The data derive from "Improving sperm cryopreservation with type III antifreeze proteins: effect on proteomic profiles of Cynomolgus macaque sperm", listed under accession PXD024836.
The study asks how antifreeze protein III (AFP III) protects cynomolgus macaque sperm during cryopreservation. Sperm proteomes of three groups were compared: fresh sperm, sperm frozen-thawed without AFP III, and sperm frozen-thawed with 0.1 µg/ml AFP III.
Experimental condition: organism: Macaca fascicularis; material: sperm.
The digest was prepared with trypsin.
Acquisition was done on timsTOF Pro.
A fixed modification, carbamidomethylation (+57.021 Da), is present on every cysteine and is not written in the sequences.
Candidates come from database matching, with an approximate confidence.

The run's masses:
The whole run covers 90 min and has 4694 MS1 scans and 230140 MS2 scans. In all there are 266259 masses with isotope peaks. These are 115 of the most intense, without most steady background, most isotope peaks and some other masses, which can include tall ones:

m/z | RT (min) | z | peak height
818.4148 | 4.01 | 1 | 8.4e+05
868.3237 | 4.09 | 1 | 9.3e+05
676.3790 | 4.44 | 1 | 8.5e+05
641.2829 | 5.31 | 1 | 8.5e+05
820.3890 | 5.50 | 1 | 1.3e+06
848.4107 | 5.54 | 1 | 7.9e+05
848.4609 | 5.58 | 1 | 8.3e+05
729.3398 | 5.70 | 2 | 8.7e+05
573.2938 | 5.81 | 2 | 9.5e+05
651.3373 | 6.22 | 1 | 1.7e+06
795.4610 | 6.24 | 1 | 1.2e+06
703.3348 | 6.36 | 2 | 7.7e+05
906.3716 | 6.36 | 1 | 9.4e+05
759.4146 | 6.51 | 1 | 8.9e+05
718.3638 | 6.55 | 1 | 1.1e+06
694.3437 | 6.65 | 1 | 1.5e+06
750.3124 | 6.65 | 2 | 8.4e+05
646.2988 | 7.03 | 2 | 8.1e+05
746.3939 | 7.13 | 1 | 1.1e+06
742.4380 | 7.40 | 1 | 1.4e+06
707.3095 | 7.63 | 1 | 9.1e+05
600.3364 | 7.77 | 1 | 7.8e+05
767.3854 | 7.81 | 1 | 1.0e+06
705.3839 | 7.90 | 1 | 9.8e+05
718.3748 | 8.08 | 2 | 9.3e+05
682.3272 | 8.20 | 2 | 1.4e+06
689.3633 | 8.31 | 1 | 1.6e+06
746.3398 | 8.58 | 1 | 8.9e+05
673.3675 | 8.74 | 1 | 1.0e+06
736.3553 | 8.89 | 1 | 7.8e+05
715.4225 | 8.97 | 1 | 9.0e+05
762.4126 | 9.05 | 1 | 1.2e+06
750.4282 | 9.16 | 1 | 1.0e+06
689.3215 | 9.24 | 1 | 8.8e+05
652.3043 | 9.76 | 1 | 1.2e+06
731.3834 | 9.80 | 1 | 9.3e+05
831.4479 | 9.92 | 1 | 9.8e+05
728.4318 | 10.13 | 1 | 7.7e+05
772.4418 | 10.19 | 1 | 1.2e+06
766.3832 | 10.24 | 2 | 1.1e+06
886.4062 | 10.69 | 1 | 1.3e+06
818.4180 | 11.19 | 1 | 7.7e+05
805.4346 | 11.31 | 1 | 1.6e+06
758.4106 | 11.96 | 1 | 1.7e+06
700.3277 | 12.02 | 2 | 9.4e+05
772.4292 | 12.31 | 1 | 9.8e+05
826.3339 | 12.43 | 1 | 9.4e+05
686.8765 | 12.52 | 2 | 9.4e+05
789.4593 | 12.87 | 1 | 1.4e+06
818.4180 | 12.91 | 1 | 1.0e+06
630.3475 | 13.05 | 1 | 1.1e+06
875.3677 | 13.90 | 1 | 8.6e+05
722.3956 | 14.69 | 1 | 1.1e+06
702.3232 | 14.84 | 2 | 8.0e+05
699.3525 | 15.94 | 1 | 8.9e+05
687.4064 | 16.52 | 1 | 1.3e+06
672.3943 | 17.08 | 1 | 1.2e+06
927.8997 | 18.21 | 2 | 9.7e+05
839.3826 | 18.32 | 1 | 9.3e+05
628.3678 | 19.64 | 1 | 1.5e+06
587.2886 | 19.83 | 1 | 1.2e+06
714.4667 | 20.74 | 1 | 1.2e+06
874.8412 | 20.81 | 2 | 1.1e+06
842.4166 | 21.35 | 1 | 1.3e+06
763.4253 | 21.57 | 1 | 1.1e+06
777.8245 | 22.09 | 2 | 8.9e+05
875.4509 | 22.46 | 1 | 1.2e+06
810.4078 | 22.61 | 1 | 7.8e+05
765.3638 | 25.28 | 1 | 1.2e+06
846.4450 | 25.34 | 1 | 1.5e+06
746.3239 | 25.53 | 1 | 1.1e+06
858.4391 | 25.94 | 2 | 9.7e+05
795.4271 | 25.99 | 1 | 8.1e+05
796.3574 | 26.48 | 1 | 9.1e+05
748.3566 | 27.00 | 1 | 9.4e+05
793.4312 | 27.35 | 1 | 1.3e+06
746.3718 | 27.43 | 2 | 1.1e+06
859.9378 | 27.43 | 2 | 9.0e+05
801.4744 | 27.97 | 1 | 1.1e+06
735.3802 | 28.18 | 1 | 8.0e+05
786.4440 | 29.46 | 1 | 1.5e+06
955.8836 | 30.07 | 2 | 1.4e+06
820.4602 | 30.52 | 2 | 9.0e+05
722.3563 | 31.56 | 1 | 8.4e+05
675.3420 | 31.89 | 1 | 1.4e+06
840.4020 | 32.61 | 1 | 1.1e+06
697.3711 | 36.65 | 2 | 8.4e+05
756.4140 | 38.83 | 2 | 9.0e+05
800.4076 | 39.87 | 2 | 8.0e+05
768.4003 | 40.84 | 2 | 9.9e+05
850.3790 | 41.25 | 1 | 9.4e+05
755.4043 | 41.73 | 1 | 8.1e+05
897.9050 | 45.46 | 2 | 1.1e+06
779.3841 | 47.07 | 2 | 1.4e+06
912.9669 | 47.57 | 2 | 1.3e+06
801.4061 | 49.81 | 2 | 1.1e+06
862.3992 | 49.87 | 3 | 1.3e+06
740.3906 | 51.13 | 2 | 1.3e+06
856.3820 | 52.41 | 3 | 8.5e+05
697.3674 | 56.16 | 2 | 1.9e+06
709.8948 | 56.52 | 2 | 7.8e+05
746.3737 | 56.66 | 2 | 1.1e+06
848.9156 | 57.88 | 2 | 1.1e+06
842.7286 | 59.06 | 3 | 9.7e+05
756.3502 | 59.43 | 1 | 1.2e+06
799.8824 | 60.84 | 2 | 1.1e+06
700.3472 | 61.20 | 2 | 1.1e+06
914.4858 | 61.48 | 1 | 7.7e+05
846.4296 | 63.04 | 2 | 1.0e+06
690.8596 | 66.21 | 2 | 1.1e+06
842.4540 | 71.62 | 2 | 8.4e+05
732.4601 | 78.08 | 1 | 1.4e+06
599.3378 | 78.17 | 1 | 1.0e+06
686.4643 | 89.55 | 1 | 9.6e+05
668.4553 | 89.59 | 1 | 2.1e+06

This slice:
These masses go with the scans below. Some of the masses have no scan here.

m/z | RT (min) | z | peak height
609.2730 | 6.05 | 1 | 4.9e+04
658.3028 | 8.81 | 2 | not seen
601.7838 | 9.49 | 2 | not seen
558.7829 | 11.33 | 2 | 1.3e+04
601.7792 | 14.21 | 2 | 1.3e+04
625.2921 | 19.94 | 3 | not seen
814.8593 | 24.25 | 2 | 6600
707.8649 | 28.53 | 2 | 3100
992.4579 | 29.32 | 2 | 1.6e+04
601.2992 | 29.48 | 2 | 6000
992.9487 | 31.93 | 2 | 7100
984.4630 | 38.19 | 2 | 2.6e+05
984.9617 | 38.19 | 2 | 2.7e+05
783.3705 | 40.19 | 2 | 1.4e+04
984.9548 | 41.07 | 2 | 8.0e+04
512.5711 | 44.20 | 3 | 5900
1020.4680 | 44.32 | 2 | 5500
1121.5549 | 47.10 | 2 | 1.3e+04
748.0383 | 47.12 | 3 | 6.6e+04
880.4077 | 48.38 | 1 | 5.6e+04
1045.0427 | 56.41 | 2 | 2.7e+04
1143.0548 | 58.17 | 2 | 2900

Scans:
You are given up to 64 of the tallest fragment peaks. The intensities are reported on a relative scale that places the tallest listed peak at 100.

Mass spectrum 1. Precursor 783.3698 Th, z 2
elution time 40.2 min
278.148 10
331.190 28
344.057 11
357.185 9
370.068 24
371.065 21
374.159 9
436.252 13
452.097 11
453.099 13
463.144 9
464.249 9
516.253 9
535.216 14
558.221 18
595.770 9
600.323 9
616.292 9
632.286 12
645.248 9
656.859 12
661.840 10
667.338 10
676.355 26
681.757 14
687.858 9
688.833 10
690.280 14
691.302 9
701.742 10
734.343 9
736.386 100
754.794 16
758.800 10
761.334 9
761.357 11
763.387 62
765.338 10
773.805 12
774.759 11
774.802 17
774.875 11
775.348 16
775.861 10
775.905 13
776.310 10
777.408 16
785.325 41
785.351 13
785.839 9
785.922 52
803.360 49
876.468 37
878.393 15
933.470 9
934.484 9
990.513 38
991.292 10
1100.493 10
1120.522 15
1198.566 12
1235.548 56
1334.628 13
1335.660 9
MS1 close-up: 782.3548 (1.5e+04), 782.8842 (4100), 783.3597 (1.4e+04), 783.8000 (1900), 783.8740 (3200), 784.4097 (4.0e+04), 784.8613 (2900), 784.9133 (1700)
Fragment annotation: 676.36 y(6), 763.39 y(7), 876.47 y(8), 990.51 y(9), 667.34 y(12)²⁺, 463.14 b(4), 690.28 b(6), 803.36 b(7), 558.22 b(5)-H2O, 785.35 b(7)-H2O
Peptide matches:
  TMDDLNLSTSEALR [90%]

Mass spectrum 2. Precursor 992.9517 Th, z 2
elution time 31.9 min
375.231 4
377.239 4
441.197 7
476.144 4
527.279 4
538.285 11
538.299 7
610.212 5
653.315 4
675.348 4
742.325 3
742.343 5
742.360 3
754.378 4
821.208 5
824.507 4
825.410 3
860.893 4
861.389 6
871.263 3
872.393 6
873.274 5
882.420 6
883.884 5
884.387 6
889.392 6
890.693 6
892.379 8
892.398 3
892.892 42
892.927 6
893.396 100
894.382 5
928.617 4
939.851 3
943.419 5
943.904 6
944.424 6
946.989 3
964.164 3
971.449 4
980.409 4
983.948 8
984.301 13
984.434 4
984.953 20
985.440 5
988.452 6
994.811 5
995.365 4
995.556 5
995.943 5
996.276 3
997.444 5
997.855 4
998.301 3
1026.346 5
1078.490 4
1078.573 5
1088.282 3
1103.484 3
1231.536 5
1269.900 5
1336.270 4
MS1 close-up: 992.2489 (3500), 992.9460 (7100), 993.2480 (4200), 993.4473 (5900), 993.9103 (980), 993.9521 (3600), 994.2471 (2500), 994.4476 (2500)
Fragment annotation: 375.23 y(3), 538.30 y(4), 653.32 y(5), 754.38 y(6), 882.42 y(7), 997.44 y(8), 892.89 y(15)²⁺, 943.42 y(16)²⁺, 742.36 b(7), 889.39 b(8), 988.45 b(9), 1103.48 b(10), 1231.54 b(11), 980.41 y(8)-NH3, 1078.49 y(9)-H2O, 860.89 y(15)-CH4SO²⁺, 883.88 y(15)-H2O²⁺, 884.39 y(15)-NH3²⁺, 971.45 b(9)-NH3, 861.39 a(8), 983.95 prec-H2O²⁺, 984.43 prec-NH3²⁺
Peptide matches:
  VTPVEN[Deamidated]TM[Oxidation]VDQTDYSIR [90%]

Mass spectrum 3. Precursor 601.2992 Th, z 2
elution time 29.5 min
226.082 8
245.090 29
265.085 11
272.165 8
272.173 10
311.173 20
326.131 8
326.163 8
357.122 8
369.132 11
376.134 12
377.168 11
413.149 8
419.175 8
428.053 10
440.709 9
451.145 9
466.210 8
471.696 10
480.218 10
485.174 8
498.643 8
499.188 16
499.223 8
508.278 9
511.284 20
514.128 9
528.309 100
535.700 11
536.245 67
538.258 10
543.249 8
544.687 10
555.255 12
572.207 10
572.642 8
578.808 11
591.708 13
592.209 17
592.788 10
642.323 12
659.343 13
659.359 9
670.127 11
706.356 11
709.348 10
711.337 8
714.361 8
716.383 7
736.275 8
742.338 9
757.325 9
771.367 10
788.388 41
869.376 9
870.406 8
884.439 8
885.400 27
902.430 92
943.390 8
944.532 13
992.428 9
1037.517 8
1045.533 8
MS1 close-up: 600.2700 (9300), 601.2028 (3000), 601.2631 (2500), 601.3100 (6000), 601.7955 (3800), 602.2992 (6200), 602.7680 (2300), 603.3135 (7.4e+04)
Fragment annotation: 528.31 y(5), 659.34 y(6), 788.39 y(7), 902.43 y(8), 543.25 b(4), 870.41 b(7), 511.28 y(5)-NH3, 642.32 y(6)-NH3, 771.37 y(7)-NH3, 885.40 y(8)-NH3, 536.25 y(9)-NH3²⁺, 272.17 a(2), 592.79 prec-NH3²⁺
Peptide matches:
  LWNEMPVNAK [99%]

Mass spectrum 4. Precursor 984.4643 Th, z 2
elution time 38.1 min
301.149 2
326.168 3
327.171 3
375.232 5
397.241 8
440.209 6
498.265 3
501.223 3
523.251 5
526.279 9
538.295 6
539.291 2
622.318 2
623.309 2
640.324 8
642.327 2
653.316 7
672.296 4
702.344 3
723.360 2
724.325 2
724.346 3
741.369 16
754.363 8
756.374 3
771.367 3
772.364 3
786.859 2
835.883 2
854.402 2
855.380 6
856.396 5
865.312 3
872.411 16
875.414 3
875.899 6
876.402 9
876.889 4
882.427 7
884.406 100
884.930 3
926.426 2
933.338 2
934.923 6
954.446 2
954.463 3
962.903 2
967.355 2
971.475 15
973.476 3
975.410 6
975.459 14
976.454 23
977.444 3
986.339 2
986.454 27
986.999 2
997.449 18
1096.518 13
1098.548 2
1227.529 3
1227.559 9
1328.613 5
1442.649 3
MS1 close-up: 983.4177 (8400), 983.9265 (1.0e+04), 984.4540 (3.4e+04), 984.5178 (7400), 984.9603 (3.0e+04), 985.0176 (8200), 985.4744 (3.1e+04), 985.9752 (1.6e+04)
Relative to scan 2, the neutral mass is about 16.97 Da lighter. Recurring here: scan 2's y(3), y(4), y(5), y(6), y(7) and y(8). Shifted by that mass, divided by the ion's charge: scan 2's b(8) to 872.41, b(9) to 971.48, y(15)²⁺ to 884.41, y(16)²⁺ to 934.92.
Fragment annotation: 375.23 y(3), 538.30 y(4), 653.32 y(5), 754.36 y(6), 882.43 y(7), 997.45 y(8), 1096.52 y(9), 1227.56 y(10), 1328.61 y(11), 1442.65 y(12), 835.88 y(14)²⁺, 884.41 y(15)²⁺, 934.92 y(16)²⁺, 397.24 b(4), 526.28 b(5), 640.32 b(6), 741.37 b(7), 872.41 b(8), 971.48 b(9), 875.90 y(15)-NH3²⁺, 926.43 y(16)-NH3²⁺, 622.32 b(6)-H2O, 723.36 b(7)-H2O, 724.35 b(7)-NH3, 854.40 b(8)-H2O, 855.38 b(8)-NH3, 954.46 b(9)-NH3, 975.46 prec-H2O²⁺, 326.17 PVE internal, 440.21 PVEN internal, 672.30 PVENTM internal, 876.40 y(15)-NH3²⁺ isotope
Peptide matches:
  VTPVENTMVDQTDYSIR [99%]

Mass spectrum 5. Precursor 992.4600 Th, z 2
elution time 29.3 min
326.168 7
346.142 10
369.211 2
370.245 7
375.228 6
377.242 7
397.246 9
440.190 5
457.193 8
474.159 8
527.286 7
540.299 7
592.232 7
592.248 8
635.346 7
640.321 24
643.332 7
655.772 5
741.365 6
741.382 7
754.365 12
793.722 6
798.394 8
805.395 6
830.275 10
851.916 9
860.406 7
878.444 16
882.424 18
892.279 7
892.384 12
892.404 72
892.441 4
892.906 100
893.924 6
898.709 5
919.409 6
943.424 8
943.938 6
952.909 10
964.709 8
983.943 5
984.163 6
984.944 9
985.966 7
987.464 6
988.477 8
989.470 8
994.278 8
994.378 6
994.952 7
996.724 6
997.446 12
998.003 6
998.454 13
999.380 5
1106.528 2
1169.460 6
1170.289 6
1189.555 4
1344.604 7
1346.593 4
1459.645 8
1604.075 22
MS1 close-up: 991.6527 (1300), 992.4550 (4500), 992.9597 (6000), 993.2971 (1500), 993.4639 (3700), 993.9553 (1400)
Compared with scan 2, this peptide measures about 0.98 Da lighter. Recurring here: scan 2's y(3), y(6), y(7) and y(8). Moved by the same mass, divided by the ion's charge: scan 2's b(7) to 741.38, b(9) to 987.46, y(15)²⁺ to 892.40.
Fragment annotation: 375.23 y(3), 754.37 y(6), 882.42 y(7), 997.45 y(8), 1344.60 y(11), 892.40 y(15)²⁺, 397.25 b(4), 640.32 b(6), 741.38 b(7), 987.46 b(9), 860.41 y(15)-CH4SO²⁺, 983.94 prec-NH3²⁺, 326.17 PVE internal, 892.91 y(15)²⁺ isotope, 998.45 y(8) isotope
Peptide matches:
  VTPVENTM[Oxidation]VDQTDYSIR [99%]

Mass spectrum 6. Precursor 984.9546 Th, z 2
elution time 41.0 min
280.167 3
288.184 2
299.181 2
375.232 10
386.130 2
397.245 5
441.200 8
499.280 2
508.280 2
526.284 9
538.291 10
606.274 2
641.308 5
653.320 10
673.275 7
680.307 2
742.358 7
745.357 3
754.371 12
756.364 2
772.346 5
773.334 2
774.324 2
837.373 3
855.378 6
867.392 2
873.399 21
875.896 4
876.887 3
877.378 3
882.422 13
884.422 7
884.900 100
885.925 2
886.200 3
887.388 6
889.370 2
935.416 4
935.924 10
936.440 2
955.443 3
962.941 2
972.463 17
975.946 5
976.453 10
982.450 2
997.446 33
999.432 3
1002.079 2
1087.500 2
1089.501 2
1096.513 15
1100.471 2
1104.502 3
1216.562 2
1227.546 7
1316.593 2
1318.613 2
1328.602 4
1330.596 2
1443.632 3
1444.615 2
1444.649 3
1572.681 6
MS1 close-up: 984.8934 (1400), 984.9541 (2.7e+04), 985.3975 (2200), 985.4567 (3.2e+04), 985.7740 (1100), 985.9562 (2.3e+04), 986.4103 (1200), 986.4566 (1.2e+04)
Against scan 4, this peptide measures about 0.98 Da heavier. The peaks in common include scan 4's y(4), y(5), y(6), y(7), y(8), y(9), y(10) and y(11). Moved by the same mass: scan 4's b(6) to 641.31, b(7) to 742.36, b(8) to 873.40, b(9) to 972.46, y(12) to 1443.63.
Fragment annotation: 375.23 y(3), 538.29 y(4), 653.32 y(5), 754.37 y(6), 882.42 y(7), 997.45 y(8), 1096.51 y(9), 1227.55 y(10), 1328.60 y(11), 1443.63 y(12), 1572.68 y(13), 884.90 y(15)²⁺, 935.42 y(16)²⁺, 397.25 b(4), 526.28 b(5), 641.31 b(6), 742.36 b(7), 873.40 b(8), 972.46 b(9), 1087.50 b(10), 1316.59 b(12), 875.90 y(15)-H2O²⁺, 280.17 b(3)-H2O, 508.28 b(5)-H2O, 855.38 b(8)-H2O, 955.44 b(9)-NH3, 975.95 prec-H2O²⁺, 976.45 prec-NH3²⁺
Peptide matches:
  VTPVEN[Deamidated]TMVDQTDYSIR [99%]

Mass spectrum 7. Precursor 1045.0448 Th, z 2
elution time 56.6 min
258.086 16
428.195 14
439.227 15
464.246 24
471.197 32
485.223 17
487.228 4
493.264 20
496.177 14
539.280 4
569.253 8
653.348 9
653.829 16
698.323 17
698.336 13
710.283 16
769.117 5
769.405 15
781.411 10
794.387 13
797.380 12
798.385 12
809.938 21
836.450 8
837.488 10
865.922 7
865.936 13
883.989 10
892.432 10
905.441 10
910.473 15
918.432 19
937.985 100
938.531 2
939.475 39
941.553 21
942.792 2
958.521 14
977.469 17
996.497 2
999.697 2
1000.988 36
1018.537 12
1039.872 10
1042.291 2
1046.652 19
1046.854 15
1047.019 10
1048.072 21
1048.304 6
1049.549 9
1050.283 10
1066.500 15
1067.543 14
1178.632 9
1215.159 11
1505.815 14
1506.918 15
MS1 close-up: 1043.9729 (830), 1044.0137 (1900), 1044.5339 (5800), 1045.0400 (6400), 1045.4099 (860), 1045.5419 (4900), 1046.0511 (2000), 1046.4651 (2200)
Fragment annotation: 439.23 y(3), 653.35 y(5), 1066.50 y(8), 1505.82 y(13), 809.94 y(14)²⁺, 471.20 b(4), 698.32 b(7), 797.38 b(8), 910.47 b(9), 769.41 b(14)²⁺
Peptide matches:
  VNPCIGGVILFHETLYEK [70%]
  VNPCIGGVILFHETLYQK isolated at M+1 [20%]

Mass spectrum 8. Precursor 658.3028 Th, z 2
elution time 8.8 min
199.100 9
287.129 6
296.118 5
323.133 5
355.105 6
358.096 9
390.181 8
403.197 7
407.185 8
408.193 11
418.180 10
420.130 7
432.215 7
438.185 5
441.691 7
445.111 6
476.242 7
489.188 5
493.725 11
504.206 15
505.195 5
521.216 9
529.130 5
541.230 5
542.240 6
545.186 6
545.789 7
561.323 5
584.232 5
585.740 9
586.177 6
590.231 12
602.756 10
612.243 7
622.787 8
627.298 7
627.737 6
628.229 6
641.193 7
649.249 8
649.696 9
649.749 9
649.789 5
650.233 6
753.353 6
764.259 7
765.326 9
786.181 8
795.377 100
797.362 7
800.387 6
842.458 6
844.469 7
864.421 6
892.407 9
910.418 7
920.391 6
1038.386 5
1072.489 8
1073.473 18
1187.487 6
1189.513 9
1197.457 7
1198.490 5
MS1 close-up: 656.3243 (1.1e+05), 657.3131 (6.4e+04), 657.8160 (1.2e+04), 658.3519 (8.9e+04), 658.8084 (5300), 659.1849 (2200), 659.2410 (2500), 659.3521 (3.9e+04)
Fragment annotation: 795.38 y(6), 1072.49 y(8), 407.19 b(3), 892.41 y(7)-NH3, 585.74 y(9)-NH3²⁺, 504.21 b(4)-NH3, 649.79 prec-NH3²⁺
Peptide matches:
  KDYNPYTVCR [90%]

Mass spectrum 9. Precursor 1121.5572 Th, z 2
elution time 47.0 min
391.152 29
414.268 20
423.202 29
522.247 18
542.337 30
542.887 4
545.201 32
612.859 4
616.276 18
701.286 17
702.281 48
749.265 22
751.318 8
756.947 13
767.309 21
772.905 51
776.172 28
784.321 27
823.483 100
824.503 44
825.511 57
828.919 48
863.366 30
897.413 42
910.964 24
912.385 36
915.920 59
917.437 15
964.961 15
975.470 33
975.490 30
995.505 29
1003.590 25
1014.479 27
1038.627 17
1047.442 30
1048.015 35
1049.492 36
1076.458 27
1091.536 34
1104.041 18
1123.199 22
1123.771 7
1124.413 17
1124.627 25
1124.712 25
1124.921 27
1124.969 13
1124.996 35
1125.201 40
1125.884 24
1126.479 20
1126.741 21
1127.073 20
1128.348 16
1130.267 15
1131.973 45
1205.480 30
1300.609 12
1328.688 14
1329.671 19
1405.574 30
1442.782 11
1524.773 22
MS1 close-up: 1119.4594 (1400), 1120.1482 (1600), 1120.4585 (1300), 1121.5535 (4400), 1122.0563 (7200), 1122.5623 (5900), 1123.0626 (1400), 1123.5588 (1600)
Fragment annotation: 414.27 y(4), 542.34 y(5), 823.48 y(8), 1038.63 y(10), 828.92 y(15)²⁺, 1048.02 y(18)²⁺, 423.20 b(3), 701.29 b(5), 1524.77 y(14)-NH3, 784.32 b(6)-H2O, 897.41 b(7)-H2O
Peptide matches:
  FFQYDTLCESKPLAQGPLK [90%]

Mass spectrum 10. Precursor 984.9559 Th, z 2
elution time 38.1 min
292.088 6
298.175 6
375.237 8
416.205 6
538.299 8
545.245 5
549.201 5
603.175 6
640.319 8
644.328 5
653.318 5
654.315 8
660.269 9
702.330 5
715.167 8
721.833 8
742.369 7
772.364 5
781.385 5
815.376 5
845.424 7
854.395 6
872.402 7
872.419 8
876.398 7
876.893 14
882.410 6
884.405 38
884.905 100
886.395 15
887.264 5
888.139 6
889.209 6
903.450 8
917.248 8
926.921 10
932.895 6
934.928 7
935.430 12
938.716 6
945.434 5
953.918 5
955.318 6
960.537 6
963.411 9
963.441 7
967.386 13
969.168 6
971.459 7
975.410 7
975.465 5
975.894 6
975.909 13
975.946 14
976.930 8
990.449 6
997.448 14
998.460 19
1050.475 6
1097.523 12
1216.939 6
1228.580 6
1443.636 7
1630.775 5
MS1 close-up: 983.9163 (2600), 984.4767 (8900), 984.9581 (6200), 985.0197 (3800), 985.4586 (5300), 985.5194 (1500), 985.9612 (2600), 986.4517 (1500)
The same precursor as scan 6, but 3 min earlier. A modification may sit on another residue here, which would move the fragments between the two sites. The peaks in common include scan 6's y(3), y(4), y(5), y(12), y(15)²⁺ and y(16)²⁺.
Fragment annotation: 375.24 y(3), 538.30 y(4), 653.32 y(5), 998.46 y(8), 1097.52 y(9), 1443.64 y(12), 884.91 y(15)²⁺, 935.43 y(16)²⁺, 298.18 b(3), 640.32 b(6), 872.42 b(8), 876.40 y(15)-NH3²⁺, 926.92 y(16)-NH3²⁺, 854.40 b(8)-H2O, 975.95 prec-H2O²⁺, 876.89 y(15)-NH3²⁺ isotope
Peptide matches:
  VTPVENTMVDQ[Deamidated]TDYSIR [85%]
  VTPVEN[Deamidated]TMVDQTDYSIR [5%]

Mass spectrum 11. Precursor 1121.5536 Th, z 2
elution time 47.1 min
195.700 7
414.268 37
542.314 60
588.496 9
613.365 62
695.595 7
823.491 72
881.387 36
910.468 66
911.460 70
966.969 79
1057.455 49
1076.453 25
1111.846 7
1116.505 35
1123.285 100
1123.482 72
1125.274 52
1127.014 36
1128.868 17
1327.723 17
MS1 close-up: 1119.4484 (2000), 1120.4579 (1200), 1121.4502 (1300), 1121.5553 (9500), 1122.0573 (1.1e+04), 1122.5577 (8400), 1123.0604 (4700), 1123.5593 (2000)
Fragment annotation: 414.27 y(4), 613.37 y(6), 823.49 y(8), 1327.72 y(12), 910.47 y(16)²⁺, 1057.46 b(8)-H2O
Peptide matches:
  FFQYDTLCESKPLAQGPLK [90%]

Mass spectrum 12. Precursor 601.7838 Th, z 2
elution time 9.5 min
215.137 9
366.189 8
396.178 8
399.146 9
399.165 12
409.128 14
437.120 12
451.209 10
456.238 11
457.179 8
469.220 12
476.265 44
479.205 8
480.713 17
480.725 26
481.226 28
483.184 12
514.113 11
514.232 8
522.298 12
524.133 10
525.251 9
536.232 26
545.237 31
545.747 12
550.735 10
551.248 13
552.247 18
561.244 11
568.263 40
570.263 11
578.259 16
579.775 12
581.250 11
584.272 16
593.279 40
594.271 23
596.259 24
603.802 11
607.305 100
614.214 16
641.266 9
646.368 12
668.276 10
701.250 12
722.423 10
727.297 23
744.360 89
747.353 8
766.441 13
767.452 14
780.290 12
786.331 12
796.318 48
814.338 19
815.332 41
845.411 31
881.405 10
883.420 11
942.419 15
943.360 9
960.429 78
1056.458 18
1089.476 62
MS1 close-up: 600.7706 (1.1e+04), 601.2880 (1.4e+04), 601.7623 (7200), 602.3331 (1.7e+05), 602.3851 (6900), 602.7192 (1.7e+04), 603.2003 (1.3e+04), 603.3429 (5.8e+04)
Fragment annotation: 476.27 y(4), 607.31 y(5), 744.36 y(6), 845.41 y(7), 960.43 y(8), 480.73 y(8)²⁺, 1089.48 y(9), 545.24 y(9)²⁺, 596.26 b(5), 727.30 b(6), 814.34 b(7), 1056.46 b(9), 942.42 y(8)-H2O, 536.23 y(9)-H2O²⁺, 578.26 b(5)-H2O, 796.32 b(7)-H2O, 215.14 a(2), 568.26 a(5), 786.33 a(7), 593.28 prec-NH3²⁺, 457.18 THMS internal, 469.22 HMSL internal, 481.23 y(8)²⁺ isotope
Peptide matches:
  LEDTHMSLEK [99%]

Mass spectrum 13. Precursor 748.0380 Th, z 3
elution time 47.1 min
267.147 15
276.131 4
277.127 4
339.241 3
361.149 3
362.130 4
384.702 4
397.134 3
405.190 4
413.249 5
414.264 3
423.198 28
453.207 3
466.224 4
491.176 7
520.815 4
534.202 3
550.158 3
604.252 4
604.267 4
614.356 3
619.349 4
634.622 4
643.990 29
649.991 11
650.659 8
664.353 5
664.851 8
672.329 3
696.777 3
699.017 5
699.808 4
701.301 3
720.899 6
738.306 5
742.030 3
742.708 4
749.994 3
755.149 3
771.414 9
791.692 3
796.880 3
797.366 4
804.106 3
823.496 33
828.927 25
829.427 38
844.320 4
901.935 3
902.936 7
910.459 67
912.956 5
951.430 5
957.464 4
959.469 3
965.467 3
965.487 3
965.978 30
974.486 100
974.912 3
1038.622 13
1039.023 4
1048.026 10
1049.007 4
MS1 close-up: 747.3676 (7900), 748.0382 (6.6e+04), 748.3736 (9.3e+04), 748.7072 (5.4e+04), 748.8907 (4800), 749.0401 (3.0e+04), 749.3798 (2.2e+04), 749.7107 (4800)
The same neutral mass as scan 11, in a different charge state and at about the same time. The peaks in common include scan 11's y(4), y(8) and y(16)²⁺.
Fragment annotation: 414.26 y(4), 823.50 y(8), 1038.62 y(10), 664.35 y(12)²⁺, 720.90 y(13)²⁺, 771.41 y(14)²⁺, 828.93 y(15)²⁺, 910.46 y(16)²⁺, 974.49 y(17)²⁺, 649.99 y(17)³⁺, 1048.03 y(18)²⁺, 699.02 y(18)³⁺, 423.20 b(3), 901.94 y(16)-NH3²⁺, 965.49 y(17)-H2O²⁺, 965.98 y(17)-NH3²⁺, 1039.02 y(18)-H2O²⁺, 277.13 b(2)-H2O, 405.19 b(3)-H2O, 701.30 b(11)-H2O²⁺, 267.15 a(2), 742.03 prec-H2O³⁺, 276.13 FQ internal, 664.85 y(12)²⁺ isotope, 829.43 y(15)²⁺ isotope
Peptide matches:
  FFQYDTLCESKPLAQGPLK [99%]

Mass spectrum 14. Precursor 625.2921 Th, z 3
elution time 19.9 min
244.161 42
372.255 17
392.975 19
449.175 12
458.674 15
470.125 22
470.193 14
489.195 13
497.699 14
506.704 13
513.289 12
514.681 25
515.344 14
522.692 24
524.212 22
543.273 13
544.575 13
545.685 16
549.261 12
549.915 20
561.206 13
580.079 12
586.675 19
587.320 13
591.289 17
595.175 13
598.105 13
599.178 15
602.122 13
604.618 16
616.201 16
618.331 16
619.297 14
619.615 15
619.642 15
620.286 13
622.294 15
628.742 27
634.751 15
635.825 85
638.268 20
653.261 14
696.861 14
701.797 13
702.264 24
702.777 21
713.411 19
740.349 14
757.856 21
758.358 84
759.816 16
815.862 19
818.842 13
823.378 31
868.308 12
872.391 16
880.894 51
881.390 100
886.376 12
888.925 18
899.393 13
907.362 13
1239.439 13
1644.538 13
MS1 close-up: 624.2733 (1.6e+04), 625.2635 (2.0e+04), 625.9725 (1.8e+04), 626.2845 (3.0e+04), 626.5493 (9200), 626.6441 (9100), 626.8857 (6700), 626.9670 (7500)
Fragment annotation: 244.16 y(2), 372.26 y(3), 635.83 y(10)²⁺, 757.86 y(12)²⁺, 823.38 y(13)²⁺, 880.89 y(14)²⁺, 489.20 b(4), 506.70 b(8)²⁺, 628.74 b(10)²⁺, 702.26 b(11)²⁺, 815.86 b(13)²⁺, 872.39 y(14)-NH3²⁺, 497.70 b(8)-H2O²⁺, 1239.44 b(10)-NH3, 619.30 prec-H2O³⁺, 619.62 prec-NH3³⁺, 524.21 DHRD internal, 881.39 y(14)²⁺ isotope
Peptide matches:
  LDMEDHRDEDFVKPK [99%]

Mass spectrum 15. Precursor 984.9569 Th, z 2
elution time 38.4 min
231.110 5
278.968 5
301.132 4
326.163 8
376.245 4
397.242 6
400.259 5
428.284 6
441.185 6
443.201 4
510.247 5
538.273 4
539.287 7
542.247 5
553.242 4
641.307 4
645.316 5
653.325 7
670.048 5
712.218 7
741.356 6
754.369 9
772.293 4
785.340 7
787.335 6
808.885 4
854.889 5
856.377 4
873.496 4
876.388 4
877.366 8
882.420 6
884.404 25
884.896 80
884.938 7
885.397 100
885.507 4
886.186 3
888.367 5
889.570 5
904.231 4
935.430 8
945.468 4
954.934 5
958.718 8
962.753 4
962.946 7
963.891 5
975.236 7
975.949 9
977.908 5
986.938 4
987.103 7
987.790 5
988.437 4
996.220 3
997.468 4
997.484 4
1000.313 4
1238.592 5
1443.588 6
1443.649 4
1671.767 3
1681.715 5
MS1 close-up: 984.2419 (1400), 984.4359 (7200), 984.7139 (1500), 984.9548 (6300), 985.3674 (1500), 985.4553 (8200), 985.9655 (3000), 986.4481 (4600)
Same precursor as scan 10 and at about the same time. A modification may sit on another residue here, which would move the fragments between the two sites. Recurring here: that scan's y(5), y(12), y(15)²⁺ and y(16)²⁺.
Fragment annotation: 653.33 y(5), 754.37 y(6), 882.42 y(7), 997.47 y(8), 1443.65 y(12), 1671.77 y(14), 884.90 y(15)²⁺, 935.43 y(16)²⁺, 397.24 b(4), 641.31 b(6), 1681.72 b(15), 876.39 y(15)-NH3²⁺, 856.38 b(8)-NH3, 975.95 prec-H2O²⁺, 885.40 y(15)²⁺ isotope
Peptide matches:
  VTPVEN[Deamidated]TMVDQTDYSIR [98%]

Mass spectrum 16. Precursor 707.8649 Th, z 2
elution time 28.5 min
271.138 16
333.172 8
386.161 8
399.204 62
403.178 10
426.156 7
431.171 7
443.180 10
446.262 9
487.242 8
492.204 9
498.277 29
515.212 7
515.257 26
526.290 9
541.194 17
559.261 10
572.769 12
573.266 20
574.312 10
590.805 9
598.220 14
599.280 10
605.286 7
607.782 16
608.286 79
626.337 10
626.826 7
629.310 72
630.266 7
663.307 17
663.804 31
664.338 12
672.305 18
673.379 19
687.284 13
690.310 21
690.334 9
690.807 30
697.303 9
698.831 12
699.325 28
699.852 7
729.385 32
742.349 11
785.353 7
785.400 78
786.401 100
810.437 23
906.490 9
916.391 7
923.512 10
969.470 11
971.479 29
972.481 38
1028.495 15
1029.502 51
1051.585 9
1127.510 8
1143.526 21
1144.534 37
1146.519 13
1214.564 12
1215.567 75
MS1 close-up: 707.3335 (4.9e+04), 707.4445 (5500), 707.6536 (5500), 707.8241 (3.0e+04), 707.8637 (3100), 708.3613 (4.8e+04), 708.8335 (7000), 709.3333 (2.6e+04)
Fragment annotation: 333.17 y(3), 446.26 y(4), 574.31 y(5), 673.38 y(6), 810.44 y(7), 923.51 y(8), 1051.59 y(9), 526.29 y(9)²⁺, 590.81 y(10)²⁺, 626.34 y(11)²⁺, 492.20 b(4), 605.29 b(5), 742.35 b(6), 969.47 b(8), 906.49 y(8)-NH3
Peptide matches:
  YAEQLHVQLADK [90%]

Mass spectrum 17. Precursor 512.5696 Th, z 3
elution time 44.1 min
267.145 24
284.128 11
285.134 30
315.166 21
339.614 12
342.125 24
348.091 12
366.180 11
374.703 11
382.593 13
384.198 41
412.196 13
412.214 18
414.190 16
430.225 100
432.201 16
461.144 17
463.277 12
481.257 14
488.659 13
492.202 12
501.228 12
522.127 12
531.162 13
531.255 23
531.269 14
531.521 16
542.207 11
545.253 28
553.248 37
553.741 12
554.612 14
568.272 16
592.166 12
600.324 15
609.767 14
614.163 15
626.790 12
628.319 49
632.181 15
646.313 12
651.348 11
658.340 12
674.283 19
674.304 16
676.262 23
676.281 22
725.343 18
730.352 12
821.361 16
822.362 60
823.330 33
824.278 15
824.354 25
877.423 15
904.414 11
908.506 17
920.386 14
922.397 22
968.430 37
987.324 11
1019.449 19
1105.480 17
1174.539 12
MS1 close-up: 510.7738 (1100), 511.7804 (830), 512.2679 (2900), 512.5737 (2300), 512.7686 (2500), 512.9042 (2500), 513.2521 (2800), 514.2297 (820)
Fragment annotation: 430.23 y(4), 545.25 y(5), 674.30 y(6), 821.36 y(7), 968.43 y(8), 1105.48 y(9), 553.25 y(9)²⁺, 626.79 y(10)²⁺, 553.74 b(9)²⁺, 315.17 y(3)-H2O, 412.21 y(4)-H2O, 342.13 EDP internal, 384.20 VFH internal, 432.20 FHF internal, 531.27 VFHF internal, 628.32 PVFHF internal
Peptide matches:
  SPVFHFFEDPEGK [99%]

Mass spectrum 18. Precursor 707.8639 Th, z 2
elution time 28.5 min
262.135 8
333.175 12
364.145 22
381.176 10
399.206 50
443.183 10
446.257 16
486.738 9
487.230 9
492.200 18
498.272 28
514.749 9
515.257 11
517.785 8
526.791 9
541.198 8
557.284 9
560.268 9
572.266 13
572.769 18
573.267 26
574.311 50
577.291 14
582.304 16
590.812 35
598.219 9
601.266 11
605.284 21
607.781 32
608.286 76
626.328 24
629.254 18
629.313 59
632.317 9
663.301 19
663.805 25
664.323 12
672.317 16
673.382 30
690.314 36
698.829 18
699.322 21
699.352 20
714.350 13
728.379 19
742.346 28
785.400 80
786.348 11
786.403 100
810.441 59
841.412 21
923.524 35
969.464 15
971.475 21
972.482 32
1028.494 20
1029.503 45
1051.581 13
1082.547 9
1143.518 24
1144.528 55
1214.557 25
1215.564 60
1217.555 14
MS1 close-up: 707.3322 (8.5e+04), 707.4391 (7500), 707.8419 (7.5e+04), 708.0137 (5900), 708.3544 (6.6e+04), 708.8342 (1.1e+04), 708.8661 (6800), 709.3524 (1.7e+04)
The same precursor as scan 16 and at about the same time. Recurring here: scan 16's y(4), y(5), y(6), y(7), y(8), y(9), y(10)²⁺ and y(11)²⁺.
Fragment annotation: 262.14 y(2), 333.18 y(3), 446.26 y(4), 574.31 y(5), 673.38 y(6), 810.44 y(7), 923.52 y(8), 1051.58 y(9), 590.81 y(10)²⁺, 626.33 y(11)²⁺, 364.15 b(3), 492.20 b(4), 605.28 b(5), 742.35 b(6), 841.41 b(7), 969.46 b(8), 1082.55 b(9), 577.29 b(10)²⁺, 557.28 y(5)-NH3, 517.79 y(9)-NH3²⁺, 582.30 y(10)-NH3²⁺, 714.35 a(6), 699.35 prec-NH3²⁺
Peptide matches:
  YAEQLHVQLADK [99%]

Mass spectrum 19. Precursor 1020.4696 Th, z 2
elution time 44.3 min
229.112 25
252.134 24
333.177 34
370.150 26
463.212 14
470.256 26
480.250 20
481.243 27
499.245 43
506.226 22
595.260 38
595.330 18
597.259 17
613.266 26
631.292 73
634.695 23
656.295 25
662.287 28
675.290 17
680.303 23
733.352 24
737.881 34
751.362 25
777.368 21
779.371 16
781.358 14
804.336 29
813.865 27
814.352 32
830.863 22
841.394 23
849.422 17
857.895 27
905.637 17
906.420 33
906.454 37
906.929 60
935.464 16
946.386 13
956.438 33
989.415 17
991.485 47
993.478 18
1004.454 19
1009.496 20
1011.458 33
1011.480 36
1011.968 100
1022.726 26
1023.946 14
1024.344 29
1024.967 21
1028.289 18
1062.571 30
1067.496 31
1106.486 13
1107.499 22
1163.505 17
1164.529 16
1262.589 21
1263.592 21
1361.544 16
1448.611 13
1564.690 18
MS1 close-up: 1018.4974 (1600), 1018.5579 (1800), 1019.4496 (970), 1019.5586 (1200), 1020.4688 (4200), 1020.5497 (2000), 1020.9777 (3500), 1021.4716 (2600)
Fragment annotation: 333.18 y(3), 480.25 y(4), 991.49 y(9), 1262.59 y(12), 906.42 y(17)²⁺, 631.29 b(6), 463.21 y(4)-NH3, 1011.48 prec-H2O²⁺, 1011.97 prec-NH3²⁺, 906.93 y(17)²⁺ isotope, 1263.59 y(12) isotope
Peptide matches:
  EVVSTDFVGDSHSSIFDAK [40%]

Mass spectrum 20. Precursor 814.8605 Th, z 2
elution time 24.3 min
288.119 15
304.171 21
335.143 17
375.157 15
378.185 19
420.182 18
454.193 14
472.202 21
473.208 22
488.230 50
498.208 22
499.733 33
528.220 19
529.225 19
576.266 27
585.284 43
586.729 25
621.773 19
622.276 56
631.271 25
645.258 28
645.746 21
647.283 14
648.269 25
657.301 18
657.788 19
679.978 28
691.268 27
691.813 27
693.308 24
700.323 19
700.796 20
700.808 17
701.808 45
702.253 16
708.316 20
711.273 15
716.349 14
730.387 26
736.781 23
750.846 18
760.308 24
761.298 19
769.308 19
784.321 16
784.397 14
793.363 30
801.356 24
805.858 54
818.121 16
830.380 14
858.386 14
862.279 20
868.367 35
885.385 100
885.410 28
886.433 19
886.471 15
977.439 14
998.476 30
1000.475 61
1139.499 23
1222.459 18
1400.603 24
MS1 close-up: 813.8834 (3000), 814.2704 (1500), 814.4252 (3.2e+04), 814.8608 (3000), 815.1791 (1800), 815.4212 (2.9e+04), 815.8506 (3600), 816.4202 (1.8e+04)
Fragment annotation: 335.14 y(2), 472.20 y(3), 585.28 y(4), 700.32 y(5), 885.41 y(8), 998.48 y(9), 499.73 y(9)²⁺, 621.77 y(11)²⁺, 657.30 y(12)²⁺, 1400.60 y(13), 700.81 y(13)²⁺, 801.36 b(8), 858.39 b(9), 454.19 y(3)-H2O, 868.37 y(8)-NH3, 691.81 y(13)-H2O²⁺, 498.21 b(5)-H2O, 1139.50 b(12)-H2O, 830.38 a(9), 805.86 prec-H2O²⁺, 288.12 SAE internal
Peptide matches:
  EVSAEDLGGADLHCR [99%]

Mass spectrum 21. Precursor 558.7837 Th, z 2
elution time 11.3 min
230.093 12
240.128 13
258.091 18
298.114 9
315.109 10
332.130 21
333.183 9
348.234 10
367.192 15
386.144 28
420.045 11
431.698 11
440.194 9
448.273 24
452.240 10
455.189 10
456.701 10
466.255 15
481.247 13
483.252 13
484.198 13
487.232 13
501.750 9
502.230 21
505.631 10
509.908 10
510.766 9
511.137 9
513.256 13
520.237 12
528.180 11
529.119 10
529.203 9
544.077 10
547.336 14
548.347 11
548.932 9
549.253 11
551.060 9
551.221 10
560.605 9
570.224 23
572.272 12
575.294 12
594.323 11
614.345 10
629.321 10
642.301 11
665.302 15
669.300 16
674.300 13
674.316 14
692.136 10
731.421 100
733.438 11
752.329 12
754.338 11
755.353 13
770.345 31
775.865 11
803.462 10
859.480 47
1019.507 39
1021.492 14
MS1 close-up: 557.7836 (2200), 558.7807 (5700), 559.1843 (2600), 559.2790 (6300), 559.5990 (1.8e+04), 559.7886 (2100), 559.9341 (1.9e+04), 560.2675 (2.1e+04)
Fragment annotation: 448.27 y(4), 547.34 y(5), 731.42 y(7), 859.48 y(9), 1019.51 y(10), 258.09 b(2), 315.11 b(3), 386.14 b(4), 570.22 b(6), 669.30 b(7), 770.35 b(8), 501.75 y(10)-NH3²⁺, 752.33 b(8)-H2O, 230.09 a(2)
Peptide matches:
  PCGAPSVTVTK [99%]

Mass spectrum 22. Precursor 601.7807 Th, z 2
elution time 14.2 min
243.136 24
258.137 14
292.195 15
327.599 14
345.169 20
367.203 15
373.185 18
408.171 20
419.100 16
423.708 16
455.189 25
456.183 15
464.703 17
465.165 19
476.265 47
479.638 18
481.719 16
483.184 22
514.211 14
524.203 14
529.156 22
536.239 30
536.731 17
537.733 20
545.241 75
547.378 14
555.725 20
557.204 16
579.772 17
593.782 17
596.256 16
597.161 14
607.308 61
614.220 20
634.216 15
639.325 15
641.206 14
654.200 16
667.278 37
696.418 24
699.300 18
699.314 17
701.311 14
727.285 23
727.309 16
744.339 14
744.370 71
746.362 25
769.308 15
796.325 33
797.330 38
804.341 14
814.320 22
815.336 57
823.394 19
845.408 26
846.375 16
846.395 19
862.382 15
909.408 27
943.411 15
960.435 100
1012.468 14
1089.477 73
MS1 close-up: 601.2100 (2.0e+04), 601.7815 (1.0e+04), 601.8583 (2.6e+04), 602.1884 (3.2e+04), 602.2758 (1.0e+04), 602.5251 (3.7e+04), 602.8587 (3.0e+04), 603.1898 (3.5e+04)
Same precursor as scan 12, but 5 min later. The peaks in common include scan 12's b(7), y(4), y(5), y(6), y(7), y(8), y(9) and y(9)²⁺.
Fragment annotation: 476.27 y(4), 607.31 y(5), 744.37 y(6), 845.41 y(7), 960.44 y(8), 1089.48 y(9), 545.24 y(9)²⁺, 243.14 b(2), 596.26 b(5), 727.31 b(6), 814.32 b(7), 258.14 y(2)-H2O, 943.41 y(8)-NH3, 536.24 y(9)-H2O²⁺, 536.73 y(9)-NH3²⁺, 796.33 b(7)-H2O, 909.41 b(8)-H2O
Peptide matches:
  LEDTHMSLEK [99%]

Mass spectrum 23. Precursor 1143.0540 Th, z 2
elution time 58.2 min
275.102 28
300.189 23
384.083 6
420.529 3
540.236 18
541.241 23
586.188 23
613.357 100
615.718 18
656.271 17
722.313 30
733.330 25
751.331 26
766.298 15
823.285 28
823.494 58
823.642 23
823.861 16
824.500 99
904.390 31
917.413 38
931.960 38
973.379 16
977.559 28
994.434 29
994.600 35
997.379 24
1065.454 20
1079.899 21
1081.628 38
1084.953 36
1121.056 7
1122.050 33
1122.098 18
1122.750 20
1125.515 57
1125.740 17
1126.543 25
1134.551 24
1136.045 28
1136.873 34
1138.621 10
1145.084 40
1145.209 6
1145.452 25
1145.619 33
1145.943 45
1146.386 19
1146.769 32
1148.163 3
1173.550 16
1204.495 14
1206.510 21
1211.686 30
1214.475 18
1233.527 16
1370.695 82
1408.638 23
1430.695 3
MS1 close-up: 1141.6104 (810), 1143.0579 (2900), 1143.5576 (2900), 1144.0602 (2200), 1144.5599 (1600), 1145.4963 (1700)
Fragment annotation: 613.36 y(6), 823.49 y(8), 994.60 y(9), 1081.63 y(10), 1370.70 y(12), 931.96 y(16)²⁺, 1204.50 b(9), 977.56 y(9)-NH3, 1134.55 prec-NH3²⁺
Peptide matches:
  FFQYDTLCESK[Carbamyl]PLAQGPLK [40%]

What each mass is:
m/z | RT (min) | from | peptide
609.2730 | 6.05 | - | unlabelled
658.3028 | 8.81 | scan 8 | KDYNPYTVCR
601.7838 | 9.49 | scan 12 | LEDTHMSLEK
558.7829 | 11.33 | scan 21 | PCGAPSVTVTK
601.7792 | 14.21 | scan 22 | LEDTHMSLEK
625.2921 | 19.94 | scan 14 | LDMEDHRDEDFVKPK
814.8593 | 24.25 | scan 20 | EVSAEDLGGADLHCR
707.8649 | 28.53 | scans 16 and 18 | YAEQLHVQLADK
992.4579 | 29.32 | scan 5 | VTPVENTM[Oxidation]VDQTDYSIR
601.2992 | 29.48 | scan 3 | LWNEMPVNAK
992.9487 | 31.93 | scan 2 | VTPVEN[Deamidated]TM[Oxidation]VDQTDYSIR
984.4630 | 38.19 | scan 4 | VTPVENTMVDQTDYSIR
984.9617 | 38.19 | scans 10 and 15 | VTPVEN[Deamidated]TMVDQTDYSIR
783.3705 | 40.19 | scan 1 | TMDDLNLSTSEALR
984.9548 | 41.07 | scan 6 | VTPVEN[Deamidated]TMVDQTDYSIR
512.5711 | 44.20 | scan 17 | SPVFHFFEDPEGK
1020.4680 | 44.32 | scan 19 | EVVSTDFVGDSHSSIFDAK (only a guess)
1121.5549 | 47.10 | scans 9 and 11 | FFQYDTLCESKPLAQGPLK
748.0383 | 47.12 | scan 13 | FFQYDTLCESKPLAQGPLK
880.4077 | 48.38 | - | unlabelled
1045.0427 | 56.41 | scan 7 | VNPCIGGVILFHETLYEK (uncertain)
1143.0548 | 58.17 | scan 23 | FFQYDTLCESK[Carbamyl]PLAQGPLK (only a guess)